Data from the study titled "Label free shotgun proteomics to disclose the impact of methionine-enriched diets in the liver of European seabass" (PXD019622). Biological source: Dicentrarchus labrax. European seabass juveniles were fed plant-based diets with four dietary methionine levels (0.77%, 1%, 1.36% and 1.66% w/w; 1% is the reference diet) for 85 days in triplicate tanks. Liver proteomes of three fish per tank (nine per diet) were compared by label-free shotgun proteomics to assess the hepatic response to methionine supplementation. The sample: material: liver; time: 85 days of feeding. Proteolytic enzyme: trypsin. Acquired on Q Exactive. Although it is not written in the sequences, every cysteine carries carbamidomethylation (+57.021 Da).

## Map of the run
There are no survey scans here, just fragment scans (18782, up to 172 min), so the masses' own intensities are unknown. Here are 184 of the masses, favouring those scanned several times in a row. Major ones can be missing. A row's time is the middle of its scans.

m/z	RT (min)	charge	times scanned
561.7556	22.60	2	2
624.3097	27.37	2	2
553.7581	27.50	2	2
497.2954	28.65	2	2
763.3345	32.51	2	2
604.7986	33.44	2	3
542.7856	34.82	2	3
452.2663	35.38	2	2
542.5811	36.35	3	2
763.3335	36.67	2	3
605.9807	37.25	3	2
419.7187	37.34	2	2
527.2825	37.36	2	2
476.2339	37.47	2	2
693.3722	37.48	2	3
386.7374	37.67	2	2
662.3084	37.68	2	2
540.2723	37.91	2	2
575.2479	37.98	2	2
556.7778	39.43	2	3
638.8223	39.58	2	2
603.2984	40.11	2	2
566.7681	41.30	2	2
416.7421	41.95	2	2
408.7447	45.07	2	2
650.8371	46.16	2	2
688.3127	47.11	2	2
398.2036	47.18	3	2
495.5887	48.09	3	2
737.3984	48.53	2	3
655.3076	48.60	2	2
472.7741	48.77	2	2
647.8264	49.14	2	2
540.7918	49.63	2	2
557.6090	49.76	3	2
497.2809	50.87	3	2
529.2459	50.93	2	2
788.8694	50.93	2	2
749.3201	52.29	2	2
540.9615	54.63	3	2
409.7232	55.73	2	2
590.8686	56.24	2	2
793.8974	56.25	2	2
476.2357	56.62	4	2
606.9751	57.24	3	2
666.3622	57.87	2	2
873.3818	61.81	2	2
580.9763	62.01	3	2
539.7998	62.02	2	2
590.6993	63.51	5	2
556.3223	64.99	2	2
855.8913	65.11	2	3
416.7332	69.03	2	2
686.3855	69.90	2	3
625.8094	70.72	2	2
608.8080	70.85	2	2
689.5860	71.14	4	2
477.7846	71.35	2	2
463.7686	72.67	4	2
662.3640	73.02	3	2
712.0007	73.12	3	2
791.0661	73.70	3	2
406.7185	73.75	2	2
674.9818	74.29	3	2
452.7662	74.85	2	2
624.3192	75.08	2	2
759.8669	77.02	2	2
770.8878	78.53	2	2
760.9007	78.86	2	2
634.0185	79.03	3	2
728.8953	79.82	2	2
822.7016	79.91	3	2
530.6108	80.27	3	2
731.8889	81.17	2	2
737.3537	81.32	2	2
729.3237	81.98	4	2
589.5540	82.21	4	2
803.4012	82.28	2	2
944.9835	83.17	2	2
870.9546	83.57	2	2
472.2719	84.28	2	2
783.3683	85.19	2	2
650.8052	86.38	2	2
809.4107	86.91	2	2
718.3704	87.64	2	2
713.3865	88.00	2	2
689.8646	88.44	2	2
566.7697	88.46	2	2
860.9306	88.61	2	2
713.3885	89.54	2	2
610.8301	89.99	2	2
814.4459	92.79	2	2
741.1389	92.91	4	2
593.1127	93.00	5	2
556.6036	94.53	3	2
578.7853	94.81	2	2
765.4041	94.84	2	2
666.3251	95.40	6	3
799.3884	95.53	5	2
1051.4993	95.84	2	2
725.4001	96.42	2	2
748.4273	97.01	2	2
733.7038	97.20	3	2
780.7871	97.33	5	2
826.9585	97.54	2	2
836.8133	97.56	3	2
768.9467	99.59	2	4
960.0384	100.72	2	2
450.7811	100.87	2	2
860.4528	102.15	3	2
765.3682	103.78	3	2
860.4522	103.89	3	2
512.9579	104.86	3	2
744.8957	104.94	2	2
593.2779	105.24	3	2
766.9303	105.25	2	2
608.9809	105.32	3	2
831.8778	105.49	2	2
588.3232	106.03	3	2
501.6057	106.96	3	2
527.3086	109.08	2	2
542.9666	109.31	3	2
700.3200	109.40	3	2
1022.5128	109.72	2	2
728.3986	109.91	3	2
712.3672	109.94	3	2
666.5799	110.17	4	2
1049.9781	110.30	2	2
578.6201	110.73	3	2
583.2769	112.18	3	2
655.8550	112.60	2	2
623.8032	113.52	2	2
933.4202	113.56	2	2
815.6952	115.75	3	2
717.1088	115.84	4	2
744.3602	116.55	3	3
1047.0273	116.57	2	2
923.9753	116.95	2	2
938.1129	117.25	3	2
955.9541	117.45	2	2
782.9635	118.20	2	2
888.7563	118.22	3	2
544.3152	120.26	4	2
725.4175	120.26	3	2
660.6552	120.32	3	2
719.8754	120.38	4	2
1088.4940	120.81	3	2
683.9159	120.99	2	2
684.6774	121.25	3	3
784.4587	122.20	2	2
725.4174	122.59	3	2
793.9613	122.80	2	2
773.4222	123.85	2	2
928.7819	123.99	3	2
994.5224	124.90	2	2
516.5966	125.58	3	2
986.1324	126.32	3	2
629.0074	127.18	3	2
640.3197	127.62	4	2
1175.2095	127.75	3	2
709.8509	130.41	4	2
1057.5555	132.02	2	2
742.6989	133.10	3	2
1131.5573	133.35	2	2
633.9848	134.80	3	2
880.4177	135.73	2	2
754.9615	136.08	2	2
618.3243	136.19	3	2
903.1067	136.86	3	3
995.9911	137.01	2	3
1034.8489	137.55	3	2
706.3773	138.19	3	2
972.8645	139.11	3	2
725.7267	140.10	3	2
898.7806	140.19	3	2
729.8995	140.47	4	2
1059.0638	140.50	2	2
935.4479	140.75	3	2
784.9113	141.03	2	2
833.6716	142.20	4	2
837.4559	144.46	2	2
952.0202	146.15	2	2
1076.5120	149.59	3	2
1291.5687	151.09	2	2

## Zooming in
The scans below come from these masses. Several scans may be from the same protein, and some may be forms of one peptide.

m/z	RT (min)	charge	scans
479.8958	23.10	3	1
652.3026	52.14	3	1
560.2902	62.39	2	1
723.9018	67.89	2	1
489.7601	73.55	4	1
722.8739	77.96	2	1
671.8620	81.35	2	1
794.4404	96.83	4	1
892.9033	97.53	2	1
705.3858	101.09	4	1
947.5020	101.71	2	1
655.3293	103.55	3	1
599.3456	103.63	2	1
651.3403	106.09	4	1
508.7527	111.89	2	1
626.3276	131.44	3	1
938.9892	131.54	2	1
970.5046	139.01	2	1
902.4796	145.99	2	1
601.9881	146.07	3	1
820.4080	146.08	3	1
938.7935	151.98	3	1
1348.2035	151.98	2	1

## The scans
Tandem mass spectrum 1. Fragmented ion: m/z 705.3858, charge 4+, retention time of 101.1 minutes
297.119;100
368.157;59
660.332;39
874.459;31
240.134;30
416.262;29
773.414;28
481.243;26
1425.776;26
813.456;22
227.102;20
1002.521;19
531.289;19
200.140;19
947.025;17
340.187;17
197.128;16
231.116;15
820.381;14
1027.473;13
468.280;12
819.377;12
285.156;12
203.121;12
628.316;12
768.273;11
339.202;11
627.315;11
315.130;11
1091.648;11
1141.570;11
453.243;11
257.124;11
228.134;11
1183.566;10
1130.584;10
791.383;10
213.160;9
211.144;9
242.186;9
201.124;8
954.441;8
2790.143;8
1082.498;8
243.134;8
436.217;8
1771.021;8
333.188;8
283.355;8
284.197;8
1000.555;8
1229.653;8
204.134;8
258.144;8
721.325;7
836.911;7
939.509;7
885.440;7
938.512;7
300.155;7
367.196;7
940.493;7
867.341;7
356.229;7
Candidate: EGQALVAEKPELKPVVQQTLEDLQR - good, 90%
Ions assigned:
416.262,y3
531.289,y4
660.332,y5
773.414,y6
874.459,y7
1002.521,y8
1130.584,y9
1229.653,y10
1425.776,y12
947.025,y16²⁺
315.130,b3
938.512,y16-NH3²⁺
297.119,b3-H2O
368.157,b4-H2O
481.243,b5-H2O
197.128,PV internal
200.140,VQ-CO internal
213.160,LV internal
227.102,PE internal
228.134,VQ internal
240.134,EK-H2O internal
242.186,LK internal
243.134,EL internal
257.124,QQ internal
258.144,EK internal
284.197,ALV internal
300.155,VAE internal
340.187,PEL internal
468.280,KPEL internal

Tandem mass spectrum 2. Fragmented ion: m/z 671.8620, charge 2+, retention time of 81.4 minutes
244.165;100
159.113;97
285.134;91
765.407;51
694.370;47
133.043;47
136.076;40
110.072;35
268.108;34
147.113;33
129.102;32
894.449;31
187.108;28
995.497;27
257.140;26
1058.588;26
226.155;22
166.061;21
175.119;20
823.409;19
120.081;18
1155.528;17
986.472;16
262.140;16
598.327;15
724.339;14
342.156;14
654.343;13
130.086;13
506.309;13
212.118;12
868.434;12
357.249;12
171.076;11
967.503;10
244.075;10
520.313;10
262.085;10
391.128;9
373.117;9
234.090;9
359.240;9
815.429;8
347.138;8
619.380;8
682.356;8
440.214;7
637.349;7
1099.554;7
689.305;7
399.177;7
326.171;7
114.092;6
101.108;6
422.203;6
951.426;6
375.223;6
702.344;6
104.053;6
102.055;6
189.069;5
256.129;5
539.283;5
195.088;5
Candidate: FHGGPLDVYLPK - firm, 99%
Ions assigned:
147.113,y1
244.165,y2
357.249,y3
520.313,y4
619.380,y5
1058.588,y10
598.327,y11²⁺
285.134,b2
342.156,b3
399.177,b4
724.339,b7
823.409,b8
986.472,b9
1099.554,b10
129.102,y1-H2O
130.086,y1-NH3
226.155,y2-H2O
257.140,a2
195.088,HG internal
326.171,PLD internal
101.108,imm(K)
110.072,imm(H)
120.081,imm(F)
136.076,imm(Y)

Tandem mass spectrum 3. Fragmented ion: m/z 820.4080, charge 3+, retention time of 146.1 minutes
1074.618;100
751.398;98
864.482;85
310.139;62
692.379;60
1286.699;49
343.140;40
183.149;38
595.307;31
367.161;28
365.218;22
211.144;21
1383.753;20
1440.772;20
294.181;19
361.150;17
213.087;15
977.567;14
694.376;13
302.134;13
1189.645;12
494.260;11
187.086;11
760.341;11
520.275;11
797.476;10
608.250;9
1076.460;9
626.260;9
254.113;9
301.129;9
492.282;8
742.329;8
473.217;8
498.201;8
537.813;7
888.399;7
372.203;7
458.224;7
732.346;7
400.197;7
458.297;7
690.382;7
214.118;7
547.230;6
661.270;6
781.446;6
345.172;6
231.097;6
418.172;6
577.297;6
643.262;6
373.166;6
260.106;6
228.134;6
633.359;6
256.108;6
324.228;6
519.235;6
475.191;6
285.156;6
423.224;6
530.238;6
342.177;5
Candidate: SSWWGGVQMGPPDPILGVTEAFK - firm, 99%
Ions assigned:
294.181,y2
365.218,y3
494.260,y4
595.307,y5
694.376,y6
751.398,y7
864.482,y8
977.567,y9
1074.618,y10
537.813,y10²⁺
1189.645,y11
1286.699,y12
1383.753,y13
692.379,y13²⁺
1440.772,y14
361.150,b3
547.230,b4
661.270,b6
760.341,b7
888.399,b8
1076.460,b10
577.297,y5-H2O
343.140,b3-H2O
643.262,b6-H2O
742.329,b7-H2O
519.235,a4
732.346,a7
183.149,PI-CO internal
211.144,PI internal
213.087,PD internal
214.118,GGV internal
228.134,VQ internal
231.097,TE internal
260.106,QM internal
285.156,GVQ internal
301.129,WGG internal
302.134,TEA internal
310.139,PPD internal
324.228,PIL internal
342.177,GGVQ internal
345.172,WW-CO internal
367.161,GPPD internal
373.166,WW internal
400.197,WGGV internal
423.224,PDPI internal
520.275,PPDPI internal
633.359,PPDPIL internal

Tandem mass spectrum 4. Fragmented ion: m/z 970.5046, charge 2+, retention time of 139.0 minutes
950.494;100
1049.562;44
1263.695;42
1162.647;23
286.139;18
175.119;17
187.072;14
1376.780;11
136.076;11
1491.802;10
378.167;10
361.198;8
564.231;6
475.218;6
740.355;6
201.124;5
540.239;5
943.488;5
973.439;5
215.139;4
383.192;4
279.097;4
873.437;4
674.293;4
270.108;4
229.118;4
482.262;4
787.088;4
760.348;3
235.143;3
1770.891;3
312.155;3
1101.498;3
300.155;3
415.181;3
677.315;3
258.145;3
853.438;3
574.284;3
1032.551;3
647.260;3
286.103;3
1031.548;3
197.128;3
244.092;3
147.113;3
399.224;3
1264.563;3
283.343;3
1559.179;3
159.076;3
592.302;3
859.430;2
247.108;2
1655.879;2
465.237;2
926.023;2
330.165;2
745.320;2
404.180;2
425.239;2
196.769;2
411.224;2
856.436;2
Candidate: GEVYDITLVPISISYDR - firm, 99%
Ions assigned:
175.119,y1
540.239,y4
740.355,y6
853.438,y7
950.494,y8
1049.562,y9
1162.647,y10
1263.695,y11
1376.780,y12
1491.802,y13
187.072,b2
286.139,b3
564.231,b5
677.315,b6
1031.548,y9-H2O
760.348,b7-H2O
873.437,b8-H2O
159.076,a2
258.145,a3
197.128,VP internal
201.124,IS internal
215.139,IT internal
229.118,EV internal
279.097,YD internal
312.155,DIT-H2O internal
330.165,DIT internal
378.167,VYD internal
136.076,imm(Y)
1032.551,y9-H2O M+1

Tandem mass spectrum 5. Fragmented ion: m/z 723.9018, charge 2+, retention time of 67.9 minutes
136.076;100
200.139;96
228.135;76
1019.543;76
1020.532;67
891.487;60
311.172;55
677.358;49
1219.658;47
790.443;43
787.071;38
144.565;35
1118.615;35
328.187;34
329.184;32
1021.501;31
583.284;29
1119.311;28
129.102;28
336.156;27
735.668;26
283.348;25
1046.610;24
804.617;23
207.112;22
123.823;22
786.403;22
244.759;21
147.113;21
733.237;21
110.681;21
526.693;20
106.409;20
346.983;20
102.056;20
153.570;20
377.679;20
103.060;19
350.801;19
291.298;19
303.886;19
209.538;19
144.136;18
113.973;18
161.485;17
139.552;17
Candidate: NITVQTISGTGSLR - good, 90%
Ions assigned:
677.358,y7
790.443,y8
891.487,y9
1019.543,y10
1118.615,y11
1219.658,y12
228.135,b2
329.184,b3
311.172,b3-H2O
200.139,a2

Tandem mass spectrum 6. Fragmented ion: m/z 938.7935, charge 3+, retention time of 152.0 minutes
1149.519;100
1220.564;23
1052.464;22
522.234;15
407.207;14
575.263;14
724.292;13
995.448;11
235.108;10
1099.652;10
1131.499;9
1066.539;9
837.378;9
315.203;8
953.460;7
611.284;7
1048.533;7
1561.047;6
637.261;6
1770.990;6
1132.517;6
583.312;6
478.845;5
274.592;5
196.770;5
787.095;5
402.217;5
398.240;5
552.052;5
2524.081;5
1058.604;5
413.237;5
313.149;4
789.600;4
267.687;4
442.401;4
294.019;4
Candidate: YAETLFDILVAGGMLAPGGTLSDDMTR - good, 90%
Ions assigned:
407.207,y3
522.234,y4
637.261,y5
724.292,y6
837.378,y7
995.448,y9
1052.464,y10
1149.519,y11
575.263,y11²⁺
1220.564,y12
235.108,b2
953.460,b8
1066.539,b9
1131.499,y11-H2O
1048.533,b9-H2O
313.149,PGGT internal

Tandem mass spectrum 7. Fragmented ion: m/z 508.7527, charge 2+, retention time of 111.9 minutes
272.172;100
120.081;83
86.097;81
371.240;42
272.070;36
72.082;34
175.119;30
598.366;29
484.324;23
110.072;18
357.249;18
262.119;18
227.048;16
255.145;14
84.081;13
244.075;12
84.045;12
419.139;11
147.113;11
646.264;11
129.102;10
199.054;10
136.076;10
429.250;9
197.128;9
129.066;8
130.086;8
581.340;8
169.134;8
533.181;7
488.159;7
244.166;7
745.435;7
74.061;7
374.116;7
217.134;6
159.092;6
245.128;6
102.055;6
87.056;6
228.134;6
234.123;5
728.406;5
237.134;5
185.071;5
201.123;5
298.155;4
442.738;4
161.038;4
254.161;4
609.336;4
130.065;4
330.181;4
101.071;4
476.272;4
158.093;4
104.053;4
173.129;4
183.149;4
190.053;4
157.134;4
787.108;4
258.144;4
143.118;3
Candidate: CQ[Ammonia-loss]FNLVPR - good, 90%
Ions assigned:
175.119,y1
272.172,y2
371.240,y3
484.324,y4
598.366,y5
745.435,y6
272.070,b2
419.139,b3
533.181,b4
646.264,b5
158.093,y1-NH3
254.161,y2-H2O
255.145,y2-NH3
581.340,y5-NH3
728.406,y6-NH3
244.075,a2
169.134,VP-CO internal
197.128,VP internal
228.134,NL internal
234.123,FN-CO internal
262.119,FN internal
72.082,imm(V)
86.097,imm(L/I)
87.056,imm(N)
120.081,imm(F)

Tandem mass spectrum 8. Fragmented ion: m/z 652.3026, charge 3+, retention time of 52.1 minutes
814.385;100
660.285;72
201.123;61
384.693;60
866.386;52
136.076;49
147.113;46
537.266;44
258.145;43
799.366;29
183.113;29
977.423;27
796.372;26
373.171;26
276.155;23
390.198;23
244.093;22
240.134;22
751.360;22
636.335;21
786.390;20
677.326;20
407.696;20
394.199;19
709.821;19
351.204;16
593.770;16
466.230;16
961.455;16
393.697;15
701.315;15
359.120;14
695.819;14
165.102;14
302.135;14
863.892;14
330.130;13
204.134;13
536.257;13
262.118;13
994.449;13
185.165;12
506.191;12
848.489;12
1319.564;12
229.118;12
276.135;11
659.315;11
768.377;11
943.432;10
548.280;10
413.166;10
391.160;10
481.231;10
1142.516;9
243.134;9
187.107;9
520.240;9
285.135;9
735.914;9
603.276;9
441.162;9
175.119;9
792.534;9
Candidate: EVYREHFQDDVFNEK - firm, 99%
Ions assigned:
147.113,y1
276.155,y2
390.198,y3
537.266,y4
636.335,y5
751.360,y6
866.386,y7
994.449,y8
863.892,y13²⁺
229.118,b2
548.280,b4
677.326,b5
814.385,b6
407.696,b6²⁺
961.455,b7
481.231,b7²⁺
1319.564,b10
660.285,b10²⁺
709.821,b11²⁺
258.145,y2-H2O
373.171,y3-NH3
520.240,y4-NH3
977.423,y8-NH3
659.315,b5-H2O
796.372,b6-H2O
536.257,b8-H2O²⁺
593.770,b9-H2O²⁺
201.123,a2
786.390,a6
244.093,QD internal
262.118,FN internal
276.135,FQ internal
285.135,HF internal
330.130,DDV internal
359.120,QDD internal
391.160,FQD internal
506.191,FQDD internal
136.076,imm(Y)

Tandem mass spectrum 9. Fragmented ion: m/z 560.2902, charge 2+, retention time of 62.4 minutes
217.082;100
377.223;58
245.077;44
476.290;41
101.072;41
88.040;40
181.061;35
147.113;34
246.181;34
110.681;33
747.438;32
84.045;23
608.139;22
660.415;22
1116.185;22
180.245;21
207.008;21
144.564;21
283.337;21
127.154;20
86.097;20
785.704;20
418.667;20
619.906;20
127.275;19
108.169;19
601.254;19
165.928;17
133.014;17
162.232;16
Candidate: DEQSALVMVK - firm, 99%
Ions assigned:
147.113,y1
246.181,y2
377.223,y3
476.290,y4
660.415,y6
747.438,y7
245.077,b2
88.040,a1
217.082,a2
84.045,imm(E-H2O)
86.097,imm(L/I)
101.072,imm(Q)

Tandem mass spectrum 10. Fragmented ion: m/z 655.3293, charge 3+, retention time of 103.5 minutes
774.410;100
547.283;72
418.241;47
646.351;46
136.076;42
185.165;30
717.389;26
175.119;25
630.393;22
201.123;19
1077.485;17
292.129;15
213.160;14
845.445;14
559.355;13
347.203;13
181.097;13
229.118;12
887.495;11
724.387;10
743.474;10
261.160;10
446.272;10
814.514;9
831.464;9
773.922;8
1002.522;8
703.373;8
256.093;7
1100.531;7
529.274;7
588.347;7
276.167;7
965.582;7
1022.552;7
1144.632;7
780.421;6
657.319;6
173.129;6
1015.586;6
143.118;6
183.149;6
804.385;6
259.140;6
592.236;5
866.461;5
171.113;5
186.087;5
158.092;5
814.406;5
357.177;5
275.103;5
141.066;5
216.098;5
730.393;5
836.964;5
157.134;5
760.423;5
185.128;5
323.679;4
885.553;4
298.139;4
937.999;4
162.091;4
Candidate: LVSQDNFGTDLGAVEAATR - firm, 99%
Ions assigned:
175.119,y1
276.167,y2
347.203,y3
418.241,y4
547.283,y5
646.351,y6
323.679,y6²⁺
717.389,y7
774.410,y8
887.495,y9
1002.522,y10
213.160,b2
657.319,b6
804.385,b7
1077.485,b10
158.092,y1-NH3
259.140,y2-NH3
529.274,y5-H2O
185.165,a2
143.118,LG-CO internal
171.113,LG internal
201.123,DL-CO internal
216.098,SQ internal
229.118,DL internal
357.177,DLGA internal

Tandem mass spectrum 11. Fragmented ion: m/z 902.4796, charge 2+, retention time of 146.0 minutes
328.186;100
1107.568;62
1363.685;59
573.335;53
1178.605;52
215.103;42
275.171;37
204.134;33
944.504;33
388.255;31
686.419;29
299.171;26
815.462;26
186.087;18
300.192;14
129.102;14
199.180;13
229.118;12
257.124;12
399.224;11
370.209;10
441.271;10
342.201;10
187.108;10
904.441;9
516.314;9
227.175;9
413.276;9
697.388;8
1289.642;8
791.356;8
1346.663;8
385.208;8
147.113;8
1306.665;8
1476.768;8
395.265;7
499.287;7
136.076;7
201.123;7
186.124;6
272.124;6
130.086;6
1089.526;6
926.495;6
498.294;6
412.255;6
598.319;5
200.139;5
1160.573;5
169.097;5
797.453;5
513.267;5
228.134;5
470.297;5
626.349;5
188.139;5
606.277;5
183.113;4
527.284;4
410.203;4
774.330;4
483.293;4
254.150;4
Candidate: VDLLGQAYEELGQLAGK - firm, 99%
Ions assigned:
147.113,y1
204.134,y2
275.171,y3
388.255,y4
516.314,y5
573.335,y6
686.419,y7
815.462,y8
944.504,y9
1107.568,y10
1178.605,y11
1306.665,y12
1363.685,y13
1476.768,y14
215.103,b2
328.186,b3
441.271,b4
498.294,b5
626.349,b6
697.388,b7
129.102,y1-H2O
130.086,y1-NH3
186.124,y2-H2O
499.287,y5-NH3
797.453,y8-H2O
926.495,y9-H2O
1289.642,y12-NH3
1346.663,y13-NH3
187.108,a2
300.192,a3
413.276,a4
470.297,a5
186.087,GQ internal
199.180,LL-CO internal
201.123,DL-CO internal
227.175,LL internal
229.118,DL internal
257.124,GQA internal
299.171,LGQ internal
342.201,DLL internal
370.209,LGQA internal
399.224,DLLG internal
412.255,LLGQ internal
136.076,imm(Y)

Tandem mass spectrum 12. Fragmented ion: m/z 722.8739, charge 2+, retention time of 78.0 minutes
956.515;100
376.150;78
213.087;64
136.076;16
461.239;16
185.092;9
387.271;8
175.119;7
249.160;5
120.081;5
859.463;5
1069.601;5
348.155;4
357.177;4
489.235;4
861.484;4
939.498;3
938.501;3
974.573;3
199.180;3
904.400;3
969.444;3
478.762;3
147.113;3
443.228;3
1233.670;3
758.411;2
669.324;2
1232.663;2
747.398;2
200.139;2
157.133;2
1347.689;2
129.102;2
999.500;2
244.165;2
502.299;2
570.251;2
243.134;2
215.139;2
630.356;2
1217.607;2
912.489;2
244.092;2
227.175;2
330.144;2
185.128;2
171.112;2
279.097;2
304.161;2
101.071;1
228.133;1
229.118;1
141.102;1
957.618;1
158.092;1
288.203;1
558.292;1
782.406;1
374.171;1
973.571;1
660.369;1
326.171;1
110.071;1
Candidate: PDYIPTQQDVLR - firm, 99%
Ions assigned:
175.119,y1
288.203,y2
387.271,y3
502.299,y4
630.356,y5
758.411,y6
859.463,y7
956.515,y8
478.762,y8²⁺
1069.601,y9
1232.663,y10
1347.689,y11
213.087,b2
376.150,b3
489.235,b4
158.092,y1-NH3
938.501,y8-H2O
669.324,b6-H2O
185.092,a2
348.155,a3
461.239,a4
244.092,QD internal
279.097,DY internal
570.251,PTQQD internal
101.071,imm(Q)
136.076,imm(Y)
939.498,y8-H2O M+1
1233.670,y10 M+1

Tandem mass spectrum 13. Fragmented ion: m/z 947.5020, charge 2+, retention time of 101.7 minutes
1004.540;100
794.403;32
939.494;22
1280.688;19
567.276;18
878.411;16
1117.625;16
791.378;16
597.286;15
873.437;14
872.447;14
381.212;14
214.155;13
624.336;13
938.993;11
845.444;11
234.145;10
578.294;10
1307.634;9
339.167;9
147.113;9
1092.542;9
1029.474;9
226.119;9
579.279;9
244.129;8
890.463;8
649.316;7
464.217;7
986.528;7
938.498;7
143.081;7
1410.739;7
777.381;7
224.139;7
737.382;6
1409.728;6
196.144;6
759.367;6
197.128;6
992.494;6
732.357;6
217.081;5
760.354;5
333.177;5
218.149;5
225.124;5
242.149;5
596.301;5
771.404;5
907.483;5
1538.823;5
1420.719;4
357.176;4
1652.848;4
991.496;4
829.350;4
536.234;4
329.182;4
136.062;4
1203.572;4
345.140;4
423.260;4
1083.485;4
Candidate: QLDKEYLPIGGLGEFSK - firm, 99%
Ions assigned:
147.113,y1
234.145,y2
381.212,y3
567.276,y5
737.382,y7
794.403,y8
907.483,y9
1004.540,y10
1117.625,y11
1280.688,y12
1409.728,y13
1652.848,y15
242.149,b2
357.176,b3
777.381,b6
890.463,b7
986.528,y10-H2O
224.139,b2-H2O
225.124,b2-NH3
339.167,b3-H2O
596.301,b5-H2O
597.286,b5-NH3
759.367,b6-H2O
760.354,b6-NH3
872.447,b7-H2O
873.437,b7-NH3
214.155,a2
329.182,a3
938.498,p-H2O²⁺
938.993,p-NH3²⁺
244.129,DK internal
536.234,DKEY internal
939.494,p-NH3²⁺ M+1
1410.739,y13 M+1
Probable second peptide in the scan: AASDELSQTISPMVMDAK (2+), giving b2 143.081, y2 218.149, y3 333.177, b4 345.140, y4 464.217, y7 791.378, y8 878.411, y9 991.496, y10 1092.542, y12 1307.634, y13 1420.719

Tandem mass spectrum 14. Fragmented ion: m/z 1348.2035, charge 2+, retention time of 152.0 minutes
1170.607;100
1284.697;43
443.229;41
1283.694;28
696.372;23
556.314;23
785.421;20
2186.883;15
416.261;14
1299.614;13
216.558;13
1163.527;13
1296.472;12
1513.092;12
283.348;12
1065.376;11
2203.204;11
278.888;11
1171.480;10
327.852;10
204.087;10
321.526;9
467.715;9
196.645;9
Candidate: [Gln->pyro-Glu]-QLFALSAAAEEQGILPEDLSNVIQR - good, 90%
Ions assigned:
416.261,y3
1170.607,y10
1283.694,y11
443.229,b4
556.314,b5
785.421,b8
1299.614,b13
696.372,b7-H2O
1284.697,y11 M+1

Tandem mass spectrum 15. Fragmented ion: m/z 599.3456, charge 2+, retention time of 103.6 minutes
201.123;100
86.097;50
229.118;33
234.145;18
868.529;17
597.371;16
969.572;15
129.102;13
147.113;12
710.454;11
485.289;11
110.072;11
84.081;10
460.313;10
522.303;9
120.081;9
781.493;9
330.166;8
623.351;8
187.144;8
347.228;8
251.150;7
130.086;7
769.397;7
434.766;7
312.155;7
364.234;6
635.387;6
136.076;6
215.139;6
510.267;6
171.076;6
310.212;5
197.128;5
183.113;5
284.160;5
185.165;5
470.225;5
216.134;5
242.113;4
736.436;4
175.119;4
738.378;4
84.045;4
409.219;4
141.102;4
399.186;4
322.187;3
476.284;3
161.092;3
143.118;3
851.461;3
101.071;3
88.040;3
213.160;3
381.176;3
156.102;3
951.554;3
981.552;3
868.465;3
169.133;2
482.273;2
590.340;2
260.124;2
Candidate: DLTSALHLLSK - firm, 99%
Ions assigned:
147.113,y1
234.145,y2
347.228,y3
460.313,y4
597.371,y5
710.454,y6
781.493,y7
868.529,y8
434.766,y8²⁺
969.572,y9
485.289,y9²⁺
229.118,b2
330.166,b3
738.378,b7
851.461,b8
129.102,y1-H2O
130.086,y1-NH3
216.134,y2-H2O
951.554,y9-H2O
476.284,y9-H2O²⁺
312.155,b3-H2O
399.186,b4-H2O
470.225,b5-H2O
88.040,a1
201.123,a2
590.340,p-H2O²⁺
187.144,LT-CO internal
197.128,LT-H2O internal
215.139,LT internal
242.113,TSA-H2O internal
251.150,LH internal
260.124,TSA internal
322.187,ALH internal
364.234,LHL internal
409.219,SALH internal
84.081,imm(K-NH3)
86.097,imm(L/I)
110.072,imm(H)

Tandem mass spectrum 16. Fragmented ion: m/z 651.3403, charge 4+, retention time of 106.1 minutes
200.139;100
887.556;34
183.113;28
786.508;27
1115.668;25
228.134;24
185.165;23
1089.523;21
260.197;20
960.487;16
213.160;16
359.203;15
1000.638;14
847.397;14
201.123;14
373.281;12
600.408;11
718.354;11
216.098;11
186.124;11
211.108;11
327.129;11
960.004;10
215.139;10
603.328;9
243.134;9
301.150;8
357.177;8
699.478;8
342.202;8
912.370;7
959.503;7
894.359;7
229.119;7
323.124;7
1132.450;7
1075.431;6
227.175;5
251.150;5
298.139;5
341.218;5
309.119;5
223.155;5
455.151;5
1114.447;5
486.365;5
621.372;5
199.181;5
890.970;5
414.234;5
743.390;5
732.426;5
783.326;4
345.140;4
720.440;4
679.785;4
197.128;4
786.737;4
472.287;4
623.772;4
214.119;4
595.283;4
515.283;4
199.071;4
Candidate: NLESQLHSDDYGKDLTSVNILLK - firm, 99%
Ions assigned:
260.197,y2
373.281,y3
486.365,y4
600.408,y5
699.478,y6
786.508,y7
887.556,y8
1000.638,y9
1115.668,y10
732.426,y13²⁺
890.970,y16²⁺
959.503,y17²⁺
228.134,b2
357.177,b3
211.108,b2-NH3
200.139,a2
186.124,GK internal
197.128,LT-H2O internal
199.181,IL-CO internal
201.123,DL-CO internal
214.119,VN internal
215.139,LT internal
216.098,SQ internal
223.155,LH-CO internal
227.175,IL internal
229.119,DL internal
243.134,LE internal
251.150,LH internal
301.150,GKD internal
327.129,ESQ-H2O internal
341.218,NIL internal
345.140,ESQ internal
414.234,GKDL internal
455.151,HSDD internal
960.004,y17²⁺ M+1

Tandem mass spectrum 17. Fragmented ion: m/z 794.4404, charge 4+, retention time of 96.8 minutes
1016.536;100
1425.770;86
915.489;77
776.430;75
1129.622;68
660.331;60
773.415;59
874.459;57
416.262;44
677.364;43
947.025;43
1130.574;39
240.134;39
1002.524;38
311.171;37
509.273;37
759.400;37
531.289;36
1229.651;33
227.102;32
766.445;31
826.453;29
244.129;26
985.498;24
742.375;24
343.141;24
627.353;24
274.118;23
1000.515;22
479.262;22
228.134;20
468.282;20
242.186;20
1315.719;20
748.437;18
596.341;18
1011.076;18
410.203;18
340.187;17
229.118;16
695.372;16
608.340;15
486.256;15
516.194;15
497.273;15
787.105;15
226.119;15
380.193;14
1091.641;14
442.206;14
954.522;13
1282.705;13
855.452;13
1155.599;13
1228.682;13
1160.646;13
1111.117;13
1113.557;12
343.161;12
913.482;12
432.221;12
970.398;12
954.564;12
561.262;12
Compared with scan 1, the neutral mass is about 356.22 Da heavier. Recurring here: scan 1's y5, y6, y7, y8, y9, y10, y12 and y16²⁺.
Candidate: IDKEGQALVAEKPELKPVVQQTLEDLQR - firm, 99%
Ions assigned:
416.262,y3
531.289,y4
660.331,y5
773.415,y6
874.459,y7
1002.524,y8
1130.574,y9
1229.651,y10
1425.770,y12
947.025,y16²⁺
1011.076,y17²⁺
1111.117,y19²⁺
1160.646,y20²⁺
229.118,b2
486.256,b4
742.375,b7
855.452,b8
954.522,b9
1282.705,b12
985.498,y8-NH3
1113.557,y9-NH3
340.187,b3-NH3
227.102,PE internal
228.134,VQ internal
242.186,LK internal
244.129,DK internal
468.282,KPEL internal

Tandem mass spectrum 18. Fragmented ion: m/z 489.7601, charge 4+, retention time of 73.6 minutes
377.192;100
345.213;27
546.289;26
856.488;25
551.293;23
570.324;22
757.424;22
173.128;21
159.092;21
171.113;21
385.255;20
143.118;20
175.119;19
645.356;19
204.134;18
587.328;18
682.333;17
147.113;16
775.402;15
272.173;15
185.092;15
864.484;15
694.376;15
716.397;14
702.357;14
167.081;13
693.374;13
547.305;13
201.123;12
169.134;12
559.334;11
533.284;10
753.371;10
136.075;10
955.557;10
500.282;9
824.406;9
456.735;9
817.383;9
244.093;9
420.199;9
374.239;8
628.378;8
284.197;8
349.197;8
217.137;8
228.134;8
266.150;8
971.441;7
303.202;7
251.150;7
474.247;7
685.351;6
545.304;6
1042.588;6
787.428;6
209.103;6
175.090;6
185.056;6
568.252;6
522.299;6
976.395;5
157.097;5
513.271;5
Candidate: RYGPLDDPSVVEKDLPR - firm, 99%
Ions assigned:
175.119,y1
272.173,y2
385.255,y3
500.282,y4
628.378,y5
757.424,y6
856.488,y7
955.557,y8
1042.588,y9
570.324,y10²⁺
685.351,y12²⁺
546.289,y15³⁺
377.192,b3
474.247,b4
587.328,b5
702.357,b6
817.383,b7
349.197,a3
559.334,a5
157.097,PS-CO internal
167.081,PS-H2O internal
185.092,PS internal
136.075,imm(Y)

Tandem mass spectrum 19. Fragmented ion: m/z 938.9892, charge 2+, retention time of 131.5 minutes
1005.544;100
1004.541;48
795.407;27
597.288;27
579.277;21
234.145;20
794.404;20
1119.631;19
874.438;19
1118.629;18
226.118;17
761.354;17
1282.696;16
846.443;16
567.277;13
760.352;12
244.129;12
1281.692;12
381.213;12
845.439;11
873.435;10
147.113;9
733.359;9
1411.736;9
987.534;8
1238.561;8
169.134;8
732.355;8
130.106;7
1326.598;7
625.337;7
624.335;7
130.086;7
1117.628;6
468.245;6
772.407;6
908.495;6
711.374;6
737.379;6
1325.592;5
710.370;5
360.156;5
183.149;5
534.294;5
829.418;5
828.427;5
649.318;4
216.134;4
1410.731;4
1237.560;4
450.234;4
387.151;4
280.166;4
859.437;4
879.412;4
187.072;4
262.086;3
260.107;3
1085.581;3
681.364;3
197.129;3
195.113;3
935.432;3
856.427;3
Relative to scan 13, this peptide measures about 17.03 Da lighter. Recurring here: that scan's y1, y2, y3, y5, y7, y8, y10 and y11. Shifted by that mass: that scan's b6 to 760.352, b7 to 873.435.
Candidate: [Gln->pyro-Glu]-QLDKEYLPIGGLGEFSK - firm, 99%
Ions assigned:
147.113,y1
234.145,y2
381.213,y3
567.277,y5
737.379,y7
794.404,y8
1004.541,y10
1117.628,y11
468.245,b4
597.288,b5
760.352,b6
873.435,b7
130.086,y1-NH3
216.134,y2-H2O
450.234,b4-H2O
579.277,b5-H2O
197.129,a2
732.355,a6
845.439,a7
534.294,KEYL internal

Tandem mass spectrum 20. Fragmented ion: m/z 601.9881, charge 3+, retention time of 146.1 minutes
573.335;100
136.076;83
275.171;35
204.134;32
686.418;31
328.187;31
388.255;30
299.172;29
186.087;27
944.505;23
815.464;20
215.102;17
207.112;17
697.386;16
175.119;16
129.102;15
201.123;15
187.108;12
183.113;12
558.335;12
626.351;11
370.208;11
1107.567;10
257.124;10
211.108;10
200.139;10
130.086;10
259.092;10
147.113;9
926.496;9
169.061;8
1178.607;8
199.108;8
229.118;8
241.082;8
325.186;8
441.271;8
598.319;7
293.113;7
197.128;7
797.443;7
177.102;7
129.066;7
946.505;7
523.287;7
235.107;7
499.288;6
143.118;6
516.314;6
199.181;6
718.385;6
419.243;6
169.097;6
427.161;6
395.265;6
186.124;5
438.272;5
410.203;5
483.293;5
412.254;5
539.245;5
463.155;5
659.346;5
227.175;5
Same neutral mass as scan 11, at another charge and at about the same time. The peaks in common include that scan's y4, y5, y6, y7, y8, y9, y10 and y11.
Candidate: VDLLGQAYEELGQLAGK - firm, 99%
Ions assigned:
147.113,y1
204.134,y2
275.171,y3
388.255,y4
516.314,y5
573.335,y6
686.418,y7
815.464,y8
944.505,y9
1107.567,y10
1178.607,y11
215.102,b2
328.187,b3
441.271,b4
626.351,b6
697.386,b7
129.102,y1-H2O
130.086,y1-NH3
186.124,y2-H2O
499.288,y5-NH3
797.443,y8-H2O
926.496,y9-H2O
187.108,a2
129.066,AG internal
186.087,GQ internal
199.181,LL-CO internal
201.123,DL-CO internal
207.112,AY-CO internal
227.175,LL internal
229.118,DL internal
235.107,AY internal
241.082,EE-H2O internal
257.124,GQA internal
259.092,EE internal
293.113,YE internal
299.172,LGQ internal
370.208,LGQA internal
412.254,LLGQ internal
136.076,imm(Y)

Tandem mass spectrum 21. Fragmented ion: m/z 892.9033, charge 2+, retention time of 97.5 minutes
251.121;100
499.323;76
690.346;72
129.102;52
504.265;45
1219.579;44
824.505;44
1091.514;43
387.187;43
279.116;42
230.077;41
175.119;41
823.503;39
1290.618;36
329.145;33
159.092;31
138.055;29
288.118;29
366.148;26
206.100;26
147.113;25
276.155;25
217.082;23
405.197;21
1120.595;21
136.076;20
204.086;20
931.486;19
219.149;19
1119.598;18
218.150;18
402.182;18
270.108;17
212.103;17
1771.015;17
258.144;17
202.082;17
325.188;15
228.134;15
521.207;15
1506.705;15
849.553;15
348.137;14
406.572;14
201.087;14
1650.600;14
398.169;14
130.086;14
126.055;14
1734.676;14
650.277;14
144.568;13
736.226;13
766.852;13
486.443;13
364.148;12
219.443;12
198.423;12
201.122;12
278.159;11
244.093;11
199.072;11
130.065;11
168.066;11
Candidate: MFSEAGACQLWVEEK - firm, 99%
Ions assigned:
147.113,y1
276.155,y2
405.197,y3
504.265,y4
690.346,y5
931.486,y7
1091.514,y8
1219.579,y10
1290.618,y11
1506.705,y13
279.116,b2
366.148,b3
129.102,y1-H2O
130.086,y1-NH3
258.144,y2-H2O
387.187,y3-H2O
348.137,b3-H2O
251.121,a2
270.108,SEA-H2O internal
288.118,SEA internal
329.145,EAGA internal
364.148,FSE internal
402.182,CQL internal
159.092,imm(W)

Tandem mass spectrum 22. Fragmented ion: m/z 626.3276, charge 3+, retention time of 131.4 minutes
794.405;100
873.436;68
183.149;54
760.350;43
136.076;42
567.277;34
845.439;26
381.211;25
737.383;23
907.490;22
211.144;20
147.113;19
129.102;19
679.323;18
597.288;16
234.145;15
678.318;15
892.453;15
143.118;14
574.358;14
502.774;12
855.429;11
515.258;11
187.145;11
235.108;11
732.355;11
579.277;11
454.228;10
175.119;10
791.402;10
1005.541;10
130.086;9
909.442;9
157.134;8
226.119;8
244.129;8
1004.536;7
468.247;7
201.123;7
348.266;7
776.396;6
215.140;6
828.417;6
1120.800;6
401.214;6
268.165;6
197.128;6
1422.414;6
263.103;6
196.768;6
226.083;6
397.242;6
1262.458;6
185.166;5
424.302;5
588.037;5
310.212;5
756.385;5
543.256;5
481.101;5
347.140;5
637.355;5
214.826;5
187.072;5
Same neutral mass as scan 19, in a different charge state and at about the same time. The peaks in common include scan 19's b7, y1, y2, y3, y5, y7, y8 and y10.
Candidate: [Gln->pyro-Glu]-QLDKEYLPIGGLGEFSK - firm, 99%
Ions assigned:
147.113,y1
234.145,y2
381.211,y3
567.277,y5
737.383,y7
794.405,y8
907.490,y9
1004.536,y10
502.774,y10²⁺
468.247,b4
597.288,b5
760.350,b6
873.436,b7
129.102,y1-H2O
130.086,y1-NH3
776.396,y8-H2O
579.277,b5-H2O
855.429,b7-H2O
197.128,a2
732.355,a6
845.439,a7
183.149,LP-CO internal
187.072,GE internal
211.144,LP internal
235.108,FS internal
244.129,DK internal
268.165,PIG internal
136.076,imm(Y)
Probable second peptide in the scan: ITISPLQDLTLYNPER (3+), giving y1 175.119, b2 215.140, y3 401.214, y4 515.258, y5 678.318, y6 791.402, y7 892.453, y8 1005.541

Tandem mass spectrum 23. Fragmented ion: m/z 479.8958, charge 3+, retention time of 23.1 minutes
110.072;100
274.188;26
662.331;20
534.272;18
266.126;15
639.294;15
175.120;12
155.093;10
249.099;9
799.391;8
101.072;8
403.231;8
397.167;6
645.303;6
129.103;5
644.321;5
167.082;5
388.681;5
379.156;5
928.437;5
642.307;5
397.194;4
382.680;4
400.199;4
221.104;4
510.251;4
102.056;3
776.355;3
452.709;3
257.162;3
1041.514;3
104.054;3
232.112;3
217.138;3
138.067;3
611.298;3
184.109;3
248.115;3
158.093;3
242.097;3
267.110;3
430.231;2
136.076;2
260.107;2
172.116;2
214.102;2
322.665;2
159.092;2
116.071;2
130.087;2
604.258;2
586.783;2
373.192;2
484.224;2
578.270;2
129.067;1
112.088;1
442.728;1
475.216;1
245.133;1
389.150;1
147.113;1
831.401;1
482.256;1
Candidate: HQMLEHQMEVR - firm, 99%
Ions assigned:
175.120,y1
274.188,y2
403.231,y3
534.272,y4
662.331,y5
799.391,y6
400.199,y6²⁺
928.437,y7
1041.514,y8
586.783,y9²⁺
266.126,b2
397.167,b3
510.251,b4
639.294,b5
776.355,b6
388.681,b6²⁺
452.709,b7²⁺
158.093,y1-NH3
257.162,y2-NH3
644.321,y5-H2O
645.303,y5-NH3
322.665,y5-H2O²⁺
578.270,y9-NH3²⁺
248.115,b2-H2O
249.099,b2-NH3
379.156,b3-H2O
482.256,a4
611.298,a5
217.138,ML-CO internal
232.112,QM-CO internal
245.133,ML internal
260.107,QM internal
267.110,EH internal
373.192,QML internal
389.150,QME internal
101.072,imm(Q)
102.056,imm(E)
104.054,imm(M)
110.072,imm(H)
112.088,imm(R-NH3)

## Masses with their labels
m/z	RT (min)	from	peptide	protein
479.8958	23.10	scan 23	HQMLEHQMEVR	sptbn2
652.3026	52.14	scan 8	EVYREHFQDDVFNEK	nampt1
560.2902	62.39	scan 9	DEQSALVMVK	sptbn2
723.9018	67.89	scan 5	NITVQTISGTGSLR	Aspartate aminotransferase (A0A8C4EX55)
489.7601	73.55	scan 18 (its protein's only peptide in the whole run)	RYGPLDDPSVVEKDLPR	Glutathione peroxidase (A0A8J9RWX6) (rests on one peptide)
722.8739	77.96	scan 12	PDYIPTQQDVLR	Guanine nucleotide-binding protein G(i) subunit alpha-2 (A0A8C4FFE8)
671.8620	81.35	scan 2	FHGGPLDVYLPK	Aspartate aminotransferase (A0A8C4EX55)
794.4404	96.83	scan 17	IDKEGQALVAEKPELKPVVQQTLEDLQR	sptbn2
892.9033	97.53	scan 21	MFSEAGACQLWVEEK	sptbn2
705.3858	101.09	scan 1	EGQALVAEKPELKPVVQQTLEDLQR	sptbn2
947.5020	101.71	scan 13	QLDKEYLPIGGLGEFSK	Aspartate aminotransferase (A0A8C4EX55)
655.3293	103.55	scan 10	LVSQDNFGTDLGAVEAATR	sptbn2
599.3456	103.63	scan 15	DLTSALHLLSK	sptbn2
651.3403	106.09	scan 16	NLESQLHSDDYGKDLTSVNILLK	sptbn2
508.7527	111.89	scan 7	CQ[Ammonia-loss]FNLVPR	gnpat2
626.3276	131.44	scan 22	[Gln->pyro-Glu]-QLDKEYLPIGGLGEFSK	Aspartate aminotransferase (A0A8C4EX55)
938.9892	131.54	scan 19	[Gln->pyro-Glu]-QLDKEYLPIGGLGEFSK	Aspartate aminotransferase (A0A8C4EX55)
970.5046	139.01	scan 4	GEVYDITLVPISISYDR	gnpat2
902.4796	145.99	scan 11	VDLLGQAYEELGQLAGK	sptbn2
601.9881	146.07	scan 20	VDLLGQAYEELGQLAGK	sptbn2
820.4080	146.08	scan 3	SSWWGGVQMGPPDPILGVTEAFK	Aspartate aminotransferase (A0A8C4EX55)
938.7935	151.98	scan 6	YAETLFDILVAGGMLAPGGTLSDDMTR	W2 domain-containing protein (A0A8P4GCZ6)
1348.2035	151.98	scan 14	[Gln->pyro-Glu]-QLFALSAAAEEQGILPEDLSNVIQR	Guanine nucleotide-binding protein G(i) subunit alpha-2 (A0A8C4FFE8)

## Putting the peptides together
- Scans 1, 9, 10, 11, 15, 16, 17, 20, 21 and 23: 9 peptides of Spectrin beta chain (sptbn2, A0A8C4DBY1). These scans cover residues 482-500, 651-667, 707-717, 892-906, 1371-1398, 1436-1458, 1460-1470 and 1660-1669 of its 2388 residues.
- Scans 2, 3, 5, 13, 19 and 22: 4 peptides of Aspartate aminotransferase (LOC127351628, A0A8C4EX55). These scans cover residues 29-51, 90-106, 125-138 and 147-158 of its 429 residues.
- Scans 4 and 7: 2 peptides of Glyceronephosphate O-acyltransferase 2 (gnpat2, A0A8P4GG48). These scans cover residues 254-270 and 329-336 of its 678 residues.
- Scans 12 and 14: 2 peptides of Guanine nucleotide-binding protein G(i) subunit alpha-2 (LOC127371272, A0A8C4FFE8). These scans cover residues 120-144 and 180-191 of its 369 residues.